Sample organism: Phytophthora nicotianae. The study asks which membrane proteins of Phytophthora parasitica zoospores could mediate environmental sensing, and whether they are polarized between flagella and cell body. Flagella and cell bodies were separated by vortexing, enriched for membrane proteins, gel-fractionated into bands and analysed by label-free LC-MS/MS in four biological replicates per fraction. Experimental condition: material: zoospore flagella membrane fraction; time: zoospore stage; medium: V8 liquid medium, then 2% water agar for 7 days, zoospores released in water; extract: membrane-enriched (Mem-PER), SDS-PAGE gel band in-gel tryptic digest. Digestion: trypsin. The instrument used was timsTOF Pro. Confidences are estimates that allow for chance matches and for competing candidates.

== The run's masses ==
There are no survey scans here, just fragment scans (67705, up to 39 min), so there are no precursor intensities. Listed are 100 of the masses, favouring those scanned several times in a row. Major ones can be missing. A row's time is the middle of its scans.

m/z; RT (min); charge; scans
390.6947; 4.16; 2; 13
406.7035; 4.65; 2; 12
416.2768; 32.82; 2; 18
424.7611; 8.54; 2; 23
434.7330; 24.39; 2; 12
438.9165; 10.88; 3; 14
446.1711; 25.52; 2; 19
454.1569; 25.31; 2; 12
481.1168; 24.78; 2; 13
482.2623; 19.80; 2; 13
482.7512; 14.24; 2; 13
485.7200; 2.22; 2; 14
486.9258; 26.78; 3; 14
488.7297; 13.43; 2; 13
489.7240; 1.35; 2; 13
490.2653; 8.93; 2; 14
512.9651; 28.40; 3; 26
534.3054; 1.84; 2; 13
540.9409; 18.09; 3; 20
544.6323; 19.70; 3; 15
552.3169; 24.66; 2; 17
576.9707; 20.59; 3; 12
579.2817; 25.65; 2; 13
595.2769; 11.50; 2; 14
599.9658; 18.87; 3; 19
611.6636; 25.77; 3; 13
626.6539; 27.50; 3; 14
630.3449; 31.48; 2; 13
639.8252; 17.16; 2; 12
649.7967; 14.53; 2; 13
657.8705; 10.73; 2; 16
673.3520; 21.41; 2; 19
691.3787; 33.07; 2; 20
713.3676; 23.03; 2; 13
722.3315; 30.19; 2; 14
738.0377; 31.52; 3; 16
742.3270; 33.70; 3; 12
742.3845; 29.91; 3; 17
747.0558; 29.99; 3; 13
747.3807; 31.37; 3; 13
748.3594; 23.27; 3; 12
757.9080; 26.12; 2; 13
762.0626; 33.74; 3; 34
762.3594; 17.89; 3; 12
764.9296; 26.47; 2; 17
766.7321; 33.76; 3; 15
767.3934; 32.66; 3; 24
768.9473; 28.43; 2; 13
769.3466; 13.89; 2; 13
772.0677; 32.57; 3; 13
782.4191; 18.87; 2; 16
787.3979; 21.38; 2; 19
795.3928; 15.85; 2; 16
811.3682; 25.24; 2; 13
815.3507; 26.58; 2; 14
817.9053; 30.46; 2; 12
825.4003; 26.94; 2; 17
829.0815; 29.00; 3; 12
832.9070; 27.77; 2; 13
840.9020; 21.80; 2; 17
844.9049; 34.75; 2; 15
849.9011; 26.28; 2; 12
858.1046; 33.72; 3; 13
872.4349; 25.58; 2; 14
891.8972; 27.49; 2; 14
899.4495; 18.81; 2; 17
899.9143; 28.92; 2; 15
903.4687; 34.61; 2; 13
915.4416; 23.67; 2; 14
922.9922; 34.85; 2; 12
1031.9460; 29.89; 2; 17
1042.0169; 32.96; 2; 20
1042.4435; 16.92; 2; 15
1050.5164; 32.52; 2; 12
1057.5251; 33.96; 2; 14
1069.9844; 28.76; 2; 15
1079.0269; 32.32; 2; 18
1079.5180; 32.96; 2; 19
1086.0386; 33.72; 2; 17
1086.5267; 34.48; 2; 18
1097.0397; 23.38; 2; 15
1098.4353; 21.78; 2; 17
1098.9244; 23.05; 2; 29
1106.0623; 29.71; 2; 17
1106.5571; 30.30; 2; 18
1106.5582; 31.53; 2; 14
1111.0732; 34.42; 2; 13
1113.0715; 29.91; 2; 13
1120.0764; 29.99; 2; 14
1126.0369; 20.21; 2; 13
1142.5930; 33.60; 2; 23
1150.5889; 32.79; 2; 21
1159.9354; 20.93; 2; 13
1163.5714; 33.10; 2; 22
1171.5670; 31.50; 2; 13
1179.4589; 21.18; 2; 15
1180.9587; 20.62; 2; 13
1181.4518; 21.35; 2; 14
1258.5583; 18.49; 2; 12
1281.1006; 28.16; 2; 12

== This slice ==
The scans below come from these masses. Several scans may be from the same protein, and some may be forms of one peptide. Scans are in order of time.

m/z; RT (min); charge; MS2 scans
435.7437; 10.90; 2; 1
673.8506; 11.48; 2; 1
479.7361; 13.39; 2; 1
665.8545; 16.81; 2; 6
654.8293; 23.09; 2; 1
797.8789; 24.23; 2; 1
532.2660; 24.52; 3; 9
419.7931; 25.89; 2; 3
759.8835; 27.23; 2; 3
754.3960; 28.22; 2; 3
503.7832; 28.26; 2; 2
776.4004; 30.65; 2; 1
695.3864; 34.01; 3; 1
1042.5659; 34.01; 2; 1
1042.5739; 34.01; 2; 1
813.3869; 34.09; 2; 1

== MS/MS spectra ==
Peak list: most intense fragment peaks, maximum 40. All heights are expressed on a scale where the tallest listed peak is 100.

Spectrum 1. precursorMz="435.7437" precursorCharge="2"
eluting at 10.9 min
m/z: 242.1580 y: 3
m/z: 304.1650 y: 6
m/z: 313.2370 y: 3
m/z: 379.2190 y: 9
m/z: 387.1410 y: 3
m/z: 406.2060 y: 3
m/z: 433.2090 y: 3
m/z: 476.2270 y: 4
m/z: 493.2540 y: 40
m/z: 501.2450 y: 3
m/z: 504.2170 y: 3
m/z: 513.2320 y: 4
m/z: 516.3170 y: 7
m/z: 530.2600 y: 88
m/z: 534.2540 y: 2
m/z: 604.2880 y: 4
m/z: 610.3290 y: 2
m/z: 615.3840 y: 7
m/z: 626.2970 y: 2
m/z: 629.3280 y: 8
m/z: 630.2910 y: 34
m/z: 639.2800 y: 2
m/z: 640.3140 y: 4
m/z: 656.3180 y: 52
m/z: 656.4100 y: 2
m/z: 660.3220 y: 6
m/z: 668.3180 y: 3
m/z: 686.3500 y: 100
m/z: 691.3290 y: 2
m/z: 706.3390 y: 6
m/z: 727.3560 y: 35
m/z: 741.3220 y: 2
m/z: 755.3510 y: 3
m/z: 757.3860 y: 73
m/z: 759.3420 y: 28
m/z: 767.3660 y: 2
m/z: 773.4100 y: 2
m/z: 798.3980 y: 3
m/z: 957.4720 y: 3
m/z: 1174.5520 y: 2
Match: IAGVPEER [90%]
Marked peaks: 304.1650 = y2 | 433.2090 = y3 | 513.2320 = y4-NH3 | 530.2600 = y4 | 629.3280 = y5 | 686.3500 = y6 | 757.3860 = y7

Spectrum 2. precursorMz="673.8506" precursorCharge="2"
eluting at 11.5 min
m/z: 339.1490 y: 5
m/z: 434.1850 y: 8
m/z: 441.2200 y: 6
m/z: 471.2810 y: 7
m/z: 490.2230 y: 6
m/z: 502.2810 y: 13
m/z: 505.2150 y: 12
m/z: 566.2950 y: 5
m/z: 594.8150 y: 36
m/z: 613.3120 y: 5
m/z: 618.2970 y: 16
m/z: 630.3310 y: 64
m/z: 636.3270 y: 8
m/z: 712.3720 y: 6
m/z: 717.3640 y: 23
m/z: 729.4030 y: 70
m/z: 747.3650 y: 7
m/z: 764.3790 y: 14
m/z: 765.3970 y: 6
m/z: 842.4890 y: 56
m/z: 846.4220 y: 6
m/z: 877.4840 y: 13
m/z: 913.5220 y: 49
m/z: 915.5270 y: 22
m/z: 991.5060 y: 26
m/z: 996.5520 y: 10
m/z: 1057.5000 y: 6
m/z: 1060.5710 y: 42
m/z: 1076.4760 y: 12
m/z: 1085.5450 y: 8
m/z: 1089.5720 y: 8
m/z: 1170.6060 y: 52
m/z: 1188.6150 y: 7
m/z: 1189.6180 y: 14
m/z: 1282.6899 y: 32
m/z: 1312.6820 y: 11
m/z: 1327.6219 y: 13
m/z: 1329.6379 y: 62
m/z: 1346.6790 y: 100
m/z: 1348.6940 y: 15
Match: SAQM[+15.9949]ALVQNNVR [99%]
Marked peaks: 502.2810 = y4 | 505.2150 = b5 | 594.8150 = y10²⁺ | 613.3120 = y5-NH3 | 618.2970 = b6 | 630.3310 = y5 | 712.3720 = y6-NH3 | 717.3640 = b7 | 729.4030 = y6 | 842.4890 = y7 | 913.5220 = y8 | 1060.5710 = y9 | 1188.6150 = y10

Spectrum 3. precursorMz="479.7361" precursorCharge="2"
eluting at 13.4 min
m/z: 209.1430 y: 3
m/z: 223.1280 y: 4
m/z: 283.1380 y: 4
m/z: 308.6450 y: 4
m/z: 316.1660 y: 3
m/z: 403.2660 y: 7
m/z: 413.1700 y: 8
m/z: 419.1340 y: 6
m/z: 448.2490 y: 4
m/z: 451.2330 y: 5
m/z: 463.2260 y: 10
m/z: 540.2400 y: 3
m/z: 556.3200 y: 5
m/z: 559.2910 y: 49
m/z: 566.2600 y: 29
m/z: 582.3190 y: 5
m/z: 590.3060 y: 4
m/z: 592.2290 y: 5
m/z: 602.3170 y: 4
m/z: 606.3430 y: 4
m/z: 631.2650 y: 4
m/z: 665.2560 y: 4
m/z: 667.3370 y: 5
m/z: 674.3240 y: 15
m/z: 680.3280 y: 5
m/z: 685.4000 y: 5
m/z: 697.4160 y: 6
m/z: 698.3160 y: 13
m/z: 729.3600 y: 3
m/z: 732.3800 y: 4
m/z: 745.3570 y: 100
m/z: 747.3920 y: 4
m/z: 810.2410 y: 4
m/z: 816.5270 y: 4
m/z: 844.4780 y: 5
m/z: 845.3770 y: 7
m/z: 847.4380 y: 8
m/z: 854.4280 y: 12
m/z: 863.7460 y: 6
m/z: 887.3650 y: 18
Match: NVADPEWK [90%]
Marked peaks: 316.1660 = y2-NH3 | 413.1700 = internal ADPE | 559.2910 = y4 | 674.3240 = y5 | 745.3570 = y6

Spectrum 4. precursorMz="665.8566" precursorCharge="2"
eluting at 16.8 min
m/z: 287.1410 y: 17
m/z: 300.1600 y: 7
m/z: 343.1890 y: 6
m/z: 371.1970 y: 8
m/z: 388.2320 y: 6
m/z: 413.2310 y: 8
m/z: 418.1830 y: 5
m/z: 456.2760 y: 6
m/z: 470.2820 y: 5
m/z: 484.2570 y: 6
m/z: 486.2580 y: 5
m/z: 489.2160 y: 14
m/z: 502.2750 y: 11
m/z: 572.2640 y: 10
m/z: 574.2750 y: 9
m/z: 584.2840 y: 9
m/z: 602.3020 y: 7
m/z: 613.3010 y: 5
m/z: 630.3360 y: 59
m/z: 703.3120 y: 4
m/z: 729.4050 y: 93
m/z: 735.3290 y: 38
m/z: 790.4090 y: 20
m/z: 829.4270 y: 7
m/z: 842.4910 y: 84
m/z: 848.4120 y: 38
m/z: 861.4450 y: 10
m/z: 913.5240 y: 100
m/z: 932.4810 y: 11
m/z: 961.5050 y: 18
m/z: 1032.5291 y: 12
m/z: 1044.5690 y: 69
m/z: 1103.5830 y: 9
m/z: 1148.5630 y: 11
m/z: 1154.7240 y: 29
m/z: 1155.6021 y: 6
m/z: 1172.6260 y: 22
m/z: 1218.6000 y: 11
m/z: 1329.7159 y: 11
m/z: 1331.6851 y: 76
Compared with scan 2, this peptide measures about 15.99 Da lighter. Shared peaks include scan 2's y4, y5, y6, y7 and y8. Shifted by that mass: that scan's b5 to 489.2160, b6 to 602.3020, y9 to 1044.5690, y10 to 1172.6260.
Match: SAQMALVQNNVR [99%]
Marked peaks: 287.1410 = b3 | 388.2320 = y3 | 413.2310 = y7-NH3²⁺ | 418.1830 = b4 | 489.2160 = b5 | 502.2750 = y4 | 584.2840 = b6-H2O | 602.3020 = b6 | 613.3010 = y5-NH3 | 630.3360 = y5 | 729.4050 = y6 | 829.4270 = b8 | 842.4910 = y7 | 913.5240 = y8 | 1044.5690 = y9 | 1155.6021 = y10-NH3 | 1172.6260 = y10

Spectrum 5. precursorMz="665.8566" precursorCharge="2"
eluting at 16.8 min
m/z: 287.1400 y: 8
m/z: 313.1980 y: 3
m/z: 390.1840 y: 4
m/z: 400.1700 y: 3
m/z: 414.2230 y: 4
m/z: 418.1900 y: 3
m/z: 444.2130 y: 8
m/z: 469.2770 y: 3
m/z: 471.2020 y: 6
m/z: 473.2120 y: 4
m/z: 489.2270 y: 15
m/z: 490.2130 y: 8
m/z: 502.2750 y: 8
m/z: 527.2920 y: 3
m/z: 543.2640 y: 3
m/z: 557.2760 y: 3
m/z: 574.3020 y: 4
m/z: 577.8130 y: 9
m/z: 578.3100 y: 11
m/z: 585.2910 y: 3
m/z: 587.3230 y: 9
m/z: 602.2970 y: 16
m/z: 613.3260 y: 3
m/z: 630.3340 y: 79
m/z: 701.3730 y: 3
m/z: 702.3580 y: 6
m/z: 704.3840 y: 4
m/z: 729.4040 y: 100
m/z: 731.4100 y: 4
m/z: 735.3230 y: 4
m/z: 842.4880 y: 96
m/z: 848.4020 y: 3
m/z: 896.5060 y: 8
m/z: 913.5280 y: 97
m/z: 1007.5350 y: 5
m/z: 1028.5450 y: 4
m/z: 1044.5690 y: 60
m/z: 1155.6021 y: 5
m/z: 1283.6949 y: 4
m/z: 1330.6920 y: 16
The same precursor as scan 4 and at about the same time. Shared peaks include that scan's b3, b6, y4, y5, y6, y7, y8 and y9.
Match: SAQMALVQNNVR [99%]
Marked peaks: 287.1400 = b3 | 400.1700 = b4-H2O | 471.2020 = b5-H2O | 502.2750 = y4 | 574.3020 = a6 | 578.3100 = y10-NH3²⁺ | 602.2970 = b6 | 630.3340 = y5 | 701.3730 = b7 | 729.4040 = y6 | 842.4880 = y7 | 896.5060 = y8-NH3 | 913.5280 = y8 | 1044.5690 = y9 | 1155.6021 = y10-NH3 | 1330.6920 = precursor

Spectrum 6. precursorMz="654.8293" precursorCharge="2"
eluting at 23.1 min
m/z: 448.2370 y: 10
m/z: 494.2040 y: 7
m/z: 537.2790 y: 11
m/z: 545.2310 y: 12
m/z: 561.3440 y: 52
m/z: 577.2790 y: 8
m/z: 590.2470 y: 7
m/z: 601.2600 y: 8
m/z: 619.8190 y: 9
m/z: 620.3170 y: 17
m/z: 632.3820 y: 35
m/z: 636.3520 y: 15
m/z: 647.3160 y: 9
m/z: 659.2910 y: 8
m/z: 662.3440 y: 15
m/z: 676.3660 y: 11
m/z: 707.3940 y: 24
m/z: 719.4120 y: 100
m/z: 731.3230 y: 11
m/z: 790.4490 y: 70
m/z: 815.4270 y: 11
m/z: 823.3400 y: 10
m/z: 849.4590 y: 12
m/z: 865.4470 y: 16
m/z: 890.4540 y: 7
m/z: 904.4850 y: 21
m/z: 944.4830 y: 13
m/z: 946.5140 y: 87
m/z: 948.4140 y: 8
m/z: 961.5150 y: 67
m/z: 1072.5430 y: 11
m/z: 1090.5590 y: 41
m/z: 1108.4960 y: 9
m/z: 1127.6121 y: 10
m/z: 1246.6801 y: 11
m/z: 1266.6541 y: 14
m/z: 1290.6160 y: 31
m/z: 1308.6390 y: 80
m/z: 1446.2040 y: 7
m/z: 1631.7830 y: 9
Match: AFEGNASAPGFIK [90%]
Marked peaks: 561.3440 = y5 | 632.3820 = y6 | 719.4120 = y7 | 790.4490 = y8 | 904.4850 = y9 | 944.4830 = y10-NH3 | 961.5150 = y10 | 1072.5430 = y11-H2O | 1090.5590 = y11

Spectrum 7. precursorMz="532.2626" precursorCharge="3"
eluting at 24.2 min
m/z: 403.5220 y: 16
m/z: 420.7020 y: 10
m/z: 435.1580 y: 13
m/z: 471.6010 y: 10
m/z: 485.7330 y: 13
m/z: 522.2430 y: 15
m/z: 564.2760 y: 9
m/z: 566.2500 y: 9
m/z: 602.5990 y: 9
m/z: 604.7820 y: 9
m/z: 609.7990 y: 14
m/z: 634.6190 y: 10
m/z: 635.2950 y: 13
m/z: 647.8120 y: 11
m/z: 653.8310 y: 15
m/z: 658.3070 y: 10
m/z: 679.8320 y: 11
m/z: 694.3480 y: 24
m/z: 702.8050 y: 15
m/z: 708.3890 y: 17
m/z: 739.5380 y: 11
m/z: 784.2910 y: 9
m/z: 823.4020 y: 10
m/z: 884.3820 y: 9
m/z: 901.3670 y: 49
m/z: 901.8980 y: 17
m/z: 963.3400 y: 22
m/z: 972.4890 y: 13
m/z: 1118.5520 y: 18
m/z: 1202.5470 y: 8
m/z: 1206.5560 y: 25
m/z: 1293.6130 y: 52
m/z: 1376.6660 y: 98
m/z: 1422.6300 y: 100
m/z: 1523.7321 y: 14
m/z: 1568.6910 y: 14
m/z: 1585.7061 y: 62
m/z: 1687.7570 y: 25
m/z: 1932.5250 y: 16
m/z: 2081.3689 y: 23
Match: AFASTFFDNPNHVK [90%]
Marked peaks: 485.7330 = y8²⁺ | 609.7990 = y10²⁺ | 679.8320 = y12-H2O²⁺ | 708.3890 = y6 | 823.4020 = y7 | 1376.6660 = y12 | 1523.7321 = y13

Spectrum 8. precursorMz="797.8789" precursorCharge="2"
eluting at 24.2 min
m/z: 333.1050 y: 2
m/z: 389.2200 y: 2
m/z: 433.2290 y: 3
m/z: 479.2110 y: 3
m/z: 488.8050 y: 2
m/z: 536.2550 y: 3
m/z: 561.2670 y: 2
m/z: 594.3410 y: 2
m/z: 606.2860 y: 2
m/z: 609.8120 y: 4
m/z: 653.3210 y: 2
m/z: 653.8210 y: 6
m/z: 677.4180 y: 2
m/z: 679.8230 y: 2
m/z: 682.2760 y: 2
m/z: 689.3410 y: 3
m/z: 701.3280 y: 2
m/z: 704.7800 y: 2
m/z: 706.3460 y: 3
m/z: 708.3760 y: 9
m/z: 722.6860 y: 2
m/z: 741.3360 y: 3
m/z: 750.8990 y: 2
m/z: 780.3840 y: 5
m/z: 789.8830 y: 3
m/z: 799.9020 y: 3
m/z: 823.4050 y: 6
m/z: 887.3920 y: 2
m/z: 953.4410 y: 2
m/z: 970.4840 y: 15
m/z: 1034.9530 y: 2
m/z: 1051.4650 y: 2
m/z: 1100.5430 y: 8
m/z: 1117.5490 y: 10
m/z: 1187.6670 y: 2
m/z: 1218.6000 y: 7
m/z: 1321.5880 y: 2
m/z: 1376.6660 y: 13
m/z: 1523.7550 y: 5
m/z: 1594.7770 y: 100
The same neutral mass as scan 7, at another charge and at about the same time. The peaks in common include scan 7's y6, y7, y10²⁺, y12 and y13.
Match: AFASTFFDNPNHVK [90%]
Marked peaks: 594.3410 = y5 | 609.8120 = y10²⁺ | 653.3210 = y11²⁺ | 679.8230 = y12-H2O²⁺ | 708.3760 = y6 | 823.4050 = y7 | 887.3920 = b8 | 953.4410 = y8-NH3 | 970.4840 = y8 | 1100.5430 = y9-NH3 | 1117.5490 = y9 | 1218.6000 = y10 | 1376.6660 = y12 | 1523.7550 = y13 | 1594.7770 = precursor

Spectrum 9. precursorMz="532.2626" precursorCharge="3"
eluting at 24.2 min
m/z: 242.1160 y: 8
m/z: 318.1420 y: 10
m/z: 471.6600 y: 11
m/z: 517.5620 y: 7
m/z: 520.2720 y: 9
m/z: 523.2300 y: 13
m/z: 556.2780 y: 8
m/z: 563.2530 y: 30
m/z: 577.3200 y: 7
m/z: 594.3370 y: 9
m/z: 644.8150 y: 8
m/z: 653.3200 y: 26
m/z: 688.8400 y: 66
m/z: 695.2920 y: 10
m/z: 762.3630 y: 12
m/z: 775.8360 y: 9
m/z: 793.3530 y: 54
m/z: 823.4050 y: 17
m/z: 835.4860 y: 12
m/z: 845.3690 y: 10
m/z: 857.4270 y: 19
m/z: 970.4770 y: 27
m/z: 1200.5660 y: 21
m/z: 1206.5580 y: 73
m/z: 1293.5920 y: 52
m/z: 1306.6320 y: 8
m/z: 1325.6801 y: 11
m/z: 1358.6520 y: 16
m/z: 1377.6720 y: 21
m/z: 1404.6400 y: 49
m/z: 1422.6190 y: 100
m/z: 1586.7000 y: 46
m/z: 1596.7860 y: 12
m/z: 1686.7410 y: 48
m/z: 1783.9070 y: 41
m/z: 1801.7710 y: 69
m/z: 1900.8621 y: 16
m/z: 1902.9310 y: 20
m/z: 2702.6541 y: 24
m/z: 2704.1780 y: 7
Same neutral mass as scan 8, in a different charge state and at about the same time. Shared peaks include scan 8's y5, y7, y8 and y11²⁺.
Match: AFASTFFDNPNHVK [90%]
Marked peaks: 577.3200 = y5-NH3 | 594.3370 = y5 | 653.3200 = y11²⁺ | 688.8400 = y12²⁺ | 762.3630 = y13²⁺ | 823.4050 = y7 | 970.4770 = y8 | 1200.5660 = y10-H2O | 1358.6520 = y12-H2O

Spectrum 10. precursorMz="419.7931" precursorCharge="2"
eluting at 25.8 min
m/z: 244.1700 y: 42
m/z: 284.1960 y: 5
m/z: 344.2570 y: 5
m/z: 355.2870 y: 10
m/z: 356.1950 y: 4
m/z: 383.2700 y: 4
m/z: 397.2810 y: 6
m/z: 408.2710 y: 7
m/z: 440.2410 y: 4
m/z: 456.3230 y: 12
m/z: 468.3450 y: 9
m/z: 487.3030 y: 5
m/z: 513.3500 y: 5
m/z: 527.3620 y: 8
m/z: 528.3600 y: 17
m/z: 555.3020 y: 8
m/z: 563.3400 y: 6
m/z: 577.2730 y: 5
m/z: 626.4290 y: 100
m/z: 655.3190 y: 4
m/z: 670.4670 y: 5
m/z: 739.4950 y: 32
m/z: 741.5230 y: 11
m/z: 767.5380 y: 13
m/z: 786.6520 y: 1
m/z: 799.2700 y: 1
Match: VLVALVPK [99%]
Marked peaks: 244.1700 = y2 | 383.2700 = b4 | 456.3230 = y4 | 527.3620 = y5 | 626.4290 = y6

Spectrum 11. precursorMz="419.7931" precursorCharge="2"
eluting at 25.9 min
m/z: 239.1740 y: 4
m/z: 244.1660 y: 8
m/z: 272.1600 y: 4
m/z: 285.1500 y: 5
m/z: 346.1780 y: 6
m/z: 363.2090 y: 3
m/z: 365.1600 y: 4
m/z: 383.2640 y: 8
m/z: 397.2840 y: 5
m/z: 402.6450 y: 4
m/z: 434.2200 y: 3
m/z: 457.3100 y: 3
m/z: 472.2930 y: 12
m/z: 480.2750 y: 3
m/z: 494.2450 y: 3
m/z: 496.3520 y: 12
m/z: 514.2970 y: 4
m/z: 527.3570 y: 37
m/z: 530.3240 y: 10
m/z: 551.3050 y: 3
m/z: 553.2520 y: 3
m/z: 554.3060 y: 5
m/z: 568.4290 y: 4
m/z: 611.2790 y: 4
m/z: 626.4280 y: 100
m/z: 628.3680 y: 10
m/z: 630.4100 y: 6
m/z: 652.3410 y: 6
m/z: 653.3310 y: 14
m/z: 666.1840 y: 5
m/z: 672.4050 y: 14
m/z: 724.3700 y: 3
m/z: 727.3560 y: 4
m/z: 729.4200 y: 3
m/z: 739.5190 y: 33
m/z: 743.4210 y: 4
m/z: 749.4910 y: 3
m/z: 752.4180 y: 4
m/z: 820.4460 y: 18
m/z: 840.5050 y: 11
The same precursor as scan 10 and at about the same time. Recurring here: that scan's b4, y2, y5 and y6.
Match: VLVALVPK [99%]
Marked peaks: 244.1660 = y2 | 383.2640 = b4 | 397.2840 = internal LVAL | 496.3520 = b5 | 527.3570 = y5 | 626.4280 = y6 | 739.5190 = y7

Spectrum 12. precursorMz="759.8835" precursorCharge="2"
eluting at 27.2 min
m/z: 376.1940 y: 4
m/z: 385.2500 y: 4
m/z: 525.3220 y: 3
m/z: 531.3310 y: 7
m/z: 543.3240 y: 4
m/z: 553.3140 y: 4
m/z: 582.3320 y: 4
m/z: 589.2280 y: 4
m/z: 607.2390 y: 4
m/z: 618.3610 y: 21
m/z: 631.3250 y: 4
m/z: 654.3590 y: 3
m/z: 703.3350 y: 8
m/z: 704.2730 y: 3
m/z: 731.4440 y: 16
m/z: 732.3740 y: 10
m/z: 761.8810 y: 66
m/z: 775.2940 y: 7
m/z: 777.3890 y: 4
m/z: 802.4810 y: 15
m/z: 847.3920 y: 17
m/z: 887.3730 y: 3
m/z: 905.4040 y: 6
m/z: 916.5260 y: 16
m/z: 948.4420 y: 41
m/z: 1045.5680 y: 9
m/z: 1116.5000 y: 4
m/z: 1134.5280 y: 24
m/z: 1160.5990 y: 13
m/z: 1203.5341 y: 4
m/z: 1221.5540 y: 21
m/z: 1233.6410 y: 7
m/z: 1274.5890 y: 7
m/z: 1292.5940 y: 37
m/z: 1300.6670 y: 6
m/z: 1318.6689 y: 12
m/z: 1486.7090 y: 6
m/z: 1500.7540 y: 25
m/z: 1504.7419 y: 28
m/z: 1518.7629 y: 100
Match: LLASWTDDQINSR [99%]
Marked peaks: 376.1940 = y3 | 385.2500 = b4 | 553.3140 = b5-H2O | 654.3590 = b6-H2O | 703.3350 = y12²⁺ | 732.3740 = y6 | 847.3920 = y7 | 948.4420 = y8 | 1116.5000 = y9-H2O | 1134.5280 = y9 | 1203.5341 = y10-H2O | 1221.5540 = y10 | 1274.5890 = y11-H2O | 1292.5940 = y11 | 1518.7629 = precursor

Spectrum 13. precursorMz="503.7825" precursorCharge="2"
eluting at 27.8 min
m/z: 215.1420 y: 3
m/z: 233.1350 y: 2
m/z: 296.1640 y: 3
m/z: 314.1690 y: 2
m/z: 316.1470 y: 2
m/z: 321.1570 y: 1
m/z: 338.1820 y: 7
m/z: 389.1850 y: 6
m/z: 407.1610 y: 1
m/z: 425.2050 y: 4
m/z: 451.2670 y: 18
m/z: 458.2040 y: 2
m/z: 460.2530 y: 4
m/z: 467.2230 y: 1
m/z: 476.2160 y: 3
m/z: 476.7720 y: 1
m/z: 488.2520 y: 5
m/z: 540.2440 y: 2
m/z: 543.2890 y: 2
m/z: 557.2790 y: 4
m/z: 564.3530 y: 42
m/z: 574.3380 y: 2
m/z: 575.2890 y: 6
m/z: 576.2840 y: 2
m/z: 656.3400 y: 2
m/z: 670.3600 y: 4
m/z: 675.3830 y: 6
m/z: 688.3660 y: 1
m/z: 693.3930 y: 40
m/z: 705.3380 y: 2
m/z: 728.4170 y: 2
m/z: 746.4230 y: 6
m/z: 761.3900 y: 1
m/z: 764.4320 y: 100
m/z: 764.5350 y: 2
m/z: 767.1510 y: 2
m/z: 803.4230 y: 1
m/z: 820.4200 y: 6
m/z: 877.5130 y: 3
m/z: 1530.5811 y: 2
Match: EIAELLYR [99%]
Marked peaks: 215.1420 = a2 | 296.1640 = b3-H2O | 314.1690 = b3 | 321.1570 = y2-NH3 | 338.1820 = y2 | 425.2050 = b4-H2O | 451.2670 = y3 | 564.3530 = y4 | 675.3830 = y5-H2O | 693.3930 = y5 | 746.4230 = y6-H2O | 764.4320 = y6 | 877.5130 = y7

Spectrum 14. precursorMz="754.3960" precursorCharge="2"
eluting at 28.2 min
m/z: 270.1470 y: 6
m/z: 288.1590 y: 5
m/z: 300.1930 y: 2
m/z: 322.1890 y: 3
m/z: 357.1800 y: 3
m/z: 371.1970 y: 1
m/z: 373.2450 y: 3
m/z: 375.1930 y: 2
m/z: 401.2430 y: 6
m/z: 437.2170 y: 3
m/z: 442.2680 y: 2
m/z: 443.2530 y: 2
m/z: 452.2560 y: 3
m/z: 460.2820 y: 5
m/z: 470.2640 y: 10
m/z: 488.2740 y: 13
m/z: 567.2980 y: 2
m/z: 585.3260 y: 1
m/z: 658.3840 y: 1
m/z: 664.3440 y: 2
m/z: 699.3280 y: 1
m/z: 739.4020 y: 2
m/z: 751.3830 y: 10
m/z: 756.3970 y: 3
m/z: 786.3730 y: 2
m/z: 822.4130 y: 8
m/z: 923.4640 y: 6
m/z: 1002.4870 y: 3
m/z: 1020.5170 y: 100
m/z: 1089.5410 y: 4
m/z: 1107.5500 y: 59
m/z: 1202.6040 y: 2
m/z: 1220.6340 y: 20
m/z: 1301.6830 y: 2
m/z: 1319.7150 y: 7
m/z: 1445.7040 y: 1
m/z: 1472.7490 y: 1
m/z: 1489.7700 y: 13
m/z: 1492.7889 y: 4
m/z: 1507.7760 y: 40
Match: TSVLSPTASNIDFR [99%]
Marked peaks: 270.1470 = b3-H2O | 288.1590 = b3 | 300.1930 = internal SVL | 322.1890 = y2 | 357.1800 = internal SPTA | 373.2450 = a4 | 401.2430 = b4 | 437.2170 = y3 | 460.2820 = a5 | 470.2640 = b5-H2O | 488.2740 = b5 | 585.3260 = b6 | 664.3440 = y5 | 739.4020 = b8-H2O | 751.3830 = y6 | 822.4130 = y7 | 923.4640 = y8 | 1020.5170 = y9 | 1089.5410 = y10-H2O | 1107.5500 = y10 | 1220.6340 = y11 | 1301.6830 = y12-H2O | 1319.7150 = y12 | 1507.7760 = precursor

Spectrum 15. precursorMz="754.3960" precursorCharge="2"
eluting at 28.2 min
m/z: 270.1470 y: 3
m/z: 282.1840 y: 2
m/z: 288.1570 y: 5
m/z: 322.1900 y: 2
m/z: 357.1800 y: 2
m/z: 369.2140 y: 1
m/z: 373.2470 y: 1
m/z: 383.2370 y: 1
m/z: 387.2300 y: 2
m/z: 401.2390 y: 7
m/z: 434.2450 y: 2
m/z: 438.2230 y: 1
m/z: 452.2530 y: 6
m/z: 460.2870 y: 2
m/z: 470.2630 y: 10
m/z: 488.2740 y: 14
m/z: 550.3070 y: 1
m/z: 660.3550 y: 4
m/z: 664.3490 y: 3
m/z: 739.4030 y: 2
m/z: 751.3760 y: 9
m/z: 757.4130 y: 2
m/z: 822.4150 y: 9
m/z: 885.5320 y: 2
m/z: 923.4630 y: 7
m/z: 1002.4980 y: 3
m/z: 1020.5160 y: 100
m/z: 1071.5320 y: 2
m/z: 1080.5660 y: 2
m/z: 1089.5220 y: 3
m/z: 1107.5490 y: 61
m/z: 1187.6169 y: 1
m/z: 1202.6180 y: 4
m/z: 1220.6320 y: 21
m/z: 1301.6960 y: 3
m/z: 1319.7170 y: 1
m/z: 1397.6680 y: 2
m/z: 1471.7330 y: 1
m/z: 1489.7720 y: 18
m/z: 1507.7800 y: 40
The same precursor as scan 14 and at about the same time. Recurring here: that scan's y2, y5, y6, y7, y8, y9, y10 and y11.
Match: TSVLSPTASNIDFR [99%]
Marked peaks: 270.1470 = b3-H2O | 288.1570 = b3 | 322.1900 = y2 | 357.1800 = internal SPTA | 373.2470 = a4 | 401.2390 = b4 | 470.2630 = b5-H2O | 488.2740 = b5 | 550.3070 = y4 | 660.3550 = y12²⁺ | 664.3490 = y5 | 739.4030 = b8-H2O | 751.3760 = y6 | 757.4130 = b8 | 822.4150 = y7 | 923.4630 = y8 | 1002.4980 = y9-H2O | 1020.5160 = y9 | 1107.5490 = y10 | 1202.6180 = y11-H2O | 1220.6320 = y11 | 1301.6960 = y12-H2O | 1507.7800 = precursor

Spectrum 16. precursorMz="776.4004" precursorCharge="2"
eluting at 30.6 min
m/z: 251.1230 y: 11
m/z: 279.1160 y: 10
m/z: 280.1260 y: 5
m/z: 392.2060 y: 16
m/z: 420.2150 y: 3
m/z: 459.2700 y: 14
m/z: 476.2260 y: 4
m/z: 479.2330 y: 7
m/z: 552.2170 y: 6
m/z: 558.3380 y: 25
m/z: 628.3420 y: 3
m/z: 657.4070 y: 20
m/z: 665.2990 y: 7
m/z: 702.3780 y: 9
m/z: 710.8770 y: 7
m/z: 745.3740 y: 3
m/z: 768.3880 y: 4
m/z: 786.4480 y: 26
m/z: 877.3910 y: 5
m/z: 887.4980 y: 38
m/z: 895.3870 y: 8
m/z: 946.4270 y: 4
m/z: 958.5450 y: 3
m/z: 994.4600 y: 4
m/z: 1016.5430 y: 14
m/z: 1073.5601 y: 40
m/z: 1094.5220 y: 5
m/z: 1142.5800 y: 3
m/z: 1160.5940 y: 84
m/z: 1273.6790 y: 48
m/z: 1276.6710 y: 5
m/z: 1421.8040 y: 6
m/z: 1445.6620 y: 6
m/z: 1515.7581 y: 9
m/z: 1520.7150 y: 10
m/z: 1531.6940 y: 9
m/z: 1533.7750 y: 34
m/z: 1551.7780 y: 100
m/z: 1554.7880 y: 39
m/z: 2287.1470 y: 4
Match: MFISGETEVVGNLR [99%]
Marked peaks: 251.1230 = a2 | 279.1160 = b2 | 392.2060 = b3 | 459.2700 = y4 | 479.2330 = b4 | 558.3380 = y5 | 628.3420 = y12-H2O²⁺ | 657.4070 = y6 | 665.2990 = b6 | 710.8770 = y13²⁺ | 786.4480 = y7 | 887.4980 = y8 | 895.3870 = b8 | 994.4600 = b9 | 1016.5430 = y9 | 1073.5601 = y10 | 1142.5800 = y11-H2O | 1160.5940 = y11 | 1273.6790 = y12

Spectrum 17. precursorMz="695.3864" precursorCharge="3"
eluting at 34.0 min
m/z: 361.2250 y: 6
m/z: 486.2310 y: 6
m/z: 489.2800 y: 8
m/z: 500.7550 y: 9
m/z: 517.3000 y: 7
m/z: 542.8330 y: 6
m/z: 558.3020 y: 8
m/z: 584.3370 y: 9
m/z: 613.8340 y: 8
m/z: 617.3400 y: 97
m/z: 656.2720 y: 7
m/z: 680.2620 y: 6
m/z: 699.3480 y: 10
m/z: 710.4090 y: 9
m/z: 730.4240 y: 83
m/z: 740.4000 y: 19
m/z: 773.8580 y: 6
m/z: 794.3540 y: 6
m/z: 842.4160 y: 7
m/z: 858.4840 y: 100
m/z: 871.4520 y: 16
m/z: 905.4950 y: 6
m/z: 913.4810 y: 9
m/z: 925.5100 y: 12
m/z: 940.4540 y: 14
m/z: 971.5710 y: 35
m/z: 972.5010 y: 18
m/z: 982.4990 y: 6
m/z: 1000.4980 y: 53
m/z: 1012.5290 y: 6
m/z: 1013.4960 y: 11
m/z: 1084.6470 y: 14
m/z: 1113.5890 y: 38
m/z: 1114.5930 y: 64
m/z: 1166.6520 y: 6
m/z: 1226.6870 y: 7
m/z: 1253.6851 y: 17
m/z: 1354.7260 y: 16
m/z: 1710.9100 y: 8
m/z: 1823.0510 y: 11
Match: VTGVQASDLELLQIQQVSR [90%]
Marked peaks: 361.2250 = y3 | 489.2800 = y4 | 542.8330 = y9²⁺ | 617.3400 = y5 | 730.4240 = y6 | 858.4840 = y7 | 871.4520 = b9 | 905.4950 = y16-NH3²⁺ | 971.5710 = y8 | 972.5010 = a10 | 982.4990 = b10-H2O | 1000.4980 = b10 | 1084.6470 = y9 | 1113.5890 = b11 | 1226.6870 = b12 | 1354.7260 = b13 | 1710.9100 = y15-NH3

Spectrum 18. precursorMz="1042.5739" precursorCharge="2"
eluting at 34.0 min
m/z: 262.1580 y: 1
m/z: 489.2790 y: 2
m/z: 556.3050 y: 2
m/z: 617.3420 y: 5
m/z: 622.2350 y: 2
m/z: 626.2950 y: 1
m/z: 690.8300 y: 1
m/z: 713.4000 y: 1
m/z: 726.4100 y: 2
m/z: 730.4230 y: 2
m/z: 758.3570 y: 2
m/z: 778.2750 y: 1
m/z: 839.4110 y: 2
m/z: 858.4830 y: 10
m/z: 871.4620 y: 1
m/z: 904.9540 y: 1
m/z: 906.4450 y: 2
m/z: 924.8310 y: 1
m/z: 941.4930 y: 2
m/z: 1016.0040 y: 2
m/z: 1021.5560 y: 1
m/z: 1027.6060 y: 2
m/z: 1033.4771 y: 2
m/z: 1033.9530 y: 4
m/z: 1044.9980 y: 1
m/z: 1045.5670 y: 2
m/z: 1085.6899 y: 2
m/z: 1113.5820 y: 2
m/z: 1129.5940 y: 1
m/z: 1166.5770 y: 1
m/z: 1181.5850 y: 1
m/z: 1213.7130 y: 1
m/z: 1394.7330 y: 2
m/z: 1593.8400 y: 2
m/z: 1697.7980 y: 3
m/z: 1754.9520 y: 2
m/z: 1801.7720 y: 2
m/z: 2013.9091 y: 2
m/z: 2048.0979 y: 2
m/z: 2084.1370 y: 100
The same neutral mass as scan 17, in a different charge state and at about the same time. Recurring here: scan 17's b9, b11, y4, y5, y6 and y7.
Match: VTGVQASDLELLQIQQVSR [90%]
Marked peaks: 489.2790 = y4 | 556.3050 = b6 | 617.3420 = y5 | 713.4000 = y6-NH3 | 730.4230 = y6 | 758.3570 = b8 | 858.4830 = y7 | 871.4620 = b9 | 1113.5820 = b11 | 1213.7130 = y10 | 2084.1370 = precursor

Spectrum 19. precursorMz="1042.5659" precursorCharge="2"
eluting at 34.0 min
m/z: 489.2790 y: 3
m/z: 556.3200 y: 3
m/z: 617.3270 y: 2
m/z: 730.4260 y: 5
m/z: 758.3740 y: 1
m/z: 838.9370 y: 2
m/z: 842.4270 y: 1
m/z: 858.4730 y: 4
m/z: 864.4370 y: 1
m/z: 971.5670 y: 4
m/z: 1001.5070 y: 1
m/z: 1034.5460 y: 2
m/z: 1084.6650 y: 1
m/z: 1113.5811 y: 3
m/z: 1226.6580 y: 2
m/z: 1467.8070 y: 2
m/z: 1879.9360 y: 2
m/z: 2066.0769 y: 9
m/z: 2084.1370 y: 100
Same precursor as scan 18 and at about the same time. Shared peaks include that scan's b8, b11, y4, y5, y6 and y7.
Match: VTGVQASDLELLQIQQVSR [90%]
Marked peaks: 489.2790 = y4 | 556.3200 = b6 | 617.3270 = y5 | 730.4260 = y6 | 758.3740 = b8 | 858.4730 = y7 | 971.5670 = y8 | 1084.6650 = y9 | 1113.5811 = b11 | 1226.6580 = b12 | 1467.8070 = b14 | 2084.1370 = precursor

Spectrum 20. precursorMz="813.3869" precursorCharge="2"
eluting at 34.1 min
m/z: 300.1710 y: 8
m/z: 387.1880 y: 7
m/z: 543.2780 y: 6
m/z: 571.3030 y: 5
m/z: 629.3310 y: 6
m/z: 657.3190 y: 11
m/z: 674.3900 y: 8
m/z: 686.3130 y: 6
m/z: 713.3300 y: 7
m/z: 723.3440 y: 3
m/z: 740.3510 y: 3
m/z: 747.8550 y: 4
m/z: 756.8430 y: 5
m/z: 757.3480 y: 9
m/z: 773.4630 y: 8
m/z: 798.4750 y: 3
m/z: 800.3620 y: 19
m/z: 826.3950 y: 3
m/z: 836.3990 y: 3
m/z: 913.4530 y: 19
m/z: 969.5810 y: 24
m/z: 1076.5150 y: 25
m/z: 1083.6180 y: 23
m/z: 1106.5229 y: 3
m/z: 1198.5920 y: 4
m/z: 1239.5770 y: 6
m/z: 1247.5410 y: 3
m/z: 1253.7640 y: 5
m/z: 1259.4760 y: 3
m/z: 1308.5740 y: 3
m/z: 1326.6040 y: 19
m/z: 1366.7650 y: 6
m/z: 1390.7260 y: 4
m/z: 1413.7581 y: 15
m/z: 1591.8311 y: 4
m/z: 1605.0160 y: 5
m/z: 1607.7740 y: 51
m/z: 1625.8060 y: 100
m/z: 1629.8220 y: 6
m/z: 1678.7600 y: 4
Match: LWSYYLNDYNFK [99%]
Marked peaks: 300.1710 = b2 | 686.3130 = y5 | 713.3300 = b5 | 756.8430 = y11²⁺ | 757.3480 = y11²⁺ iso1 | 800.3620 = y6 | 913.4530 = y7 | 1076.5150 = y8 | 1239.5770 = y9 | 1308.5740 = y10-H2O | 1326.6040 = y10

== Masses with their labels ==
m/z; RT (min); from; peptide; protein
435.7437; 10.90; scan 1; IAGVPEER; CesA1
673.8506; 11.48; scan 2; SAQM[+15.9949]ALVQNNVR; Multiple inositol polyphosphate phosphatase 1 (W2K725)
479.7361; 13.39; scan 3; NVADPEWK; CesA1
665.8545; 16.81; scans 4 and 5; SAQMALVQNNVR; Multiple inositol polyphosphate phosphatase 1 (W2K725)
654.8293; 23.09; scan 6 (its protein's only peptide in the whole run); AFEGNASAPGFIK; Calmodulin (A0A0W8E003) (rests on one peptide)
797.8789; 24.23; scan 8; AFASTFFDNPNHVK; Multiple inositol polyphosphate phosphatase 1 (W2K725)
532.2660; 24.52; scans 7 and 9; AFASTFFDNPNHVK; Multiple inositol polyphosphate phosphatase 1 (W2K725)
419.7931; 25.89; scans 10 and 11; VLVALVPK; CesA1
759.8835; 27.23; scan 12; LLASWTDDQINSR; Multiple inositol polyphosphate phosphatase 1 (W2K725)
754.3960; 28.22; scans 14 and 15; TSVLSPTASNIDFR; Multiple inositol polyphosphate phosphatase 1 (W2K725)
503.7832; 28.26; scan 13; EIAELLYR; Multiple inositol polyphosphate phosphatase 1 (W2K725)
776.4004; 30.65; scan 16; MFISGETEVVGNLR; Multiple inositol polyphosphate phosphatase 1 (W2K725)
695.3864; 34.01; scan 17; VTGVQASDLELLQIQQVSR; Multiple inositol polyphosphate phosphatase 1 (W2K725)
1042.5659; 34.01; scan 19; VTGVQASDLELLQIQQVSR; Multiple inositol polyphosphate phosphatase 1 (W2K725)
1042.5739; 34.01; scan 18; VTGVQASDLELLQIQQVSR; Multiple inositol polyphosphate phosphatase 1 (W2K725)
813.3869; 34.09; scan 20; LWSYYLNDYNFK; Multiple inositol polyphosphate phosphatase 1 (W2K725)

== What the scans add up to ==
- Scans 1, 3, 10 and 11: 3 peptides of Cellulose synthase 1 (CesA1, W2GM90). These scans cover residues 552-559, 776-783 and 842-849 of its 1016 residues.
- Scans 2, 4, 5, 7, 8, 9, 12, 13, 14, 15, 16, 17, 18, 19 and 20: 8 peptides of Multiple inositol polyphosphate phosphatase 1 (L917_18595, W2K725). These scans cover residues 85-115, 128-135, 211-224, 360-373, 395-407, 411-424 and 463-474 of its 489 residues.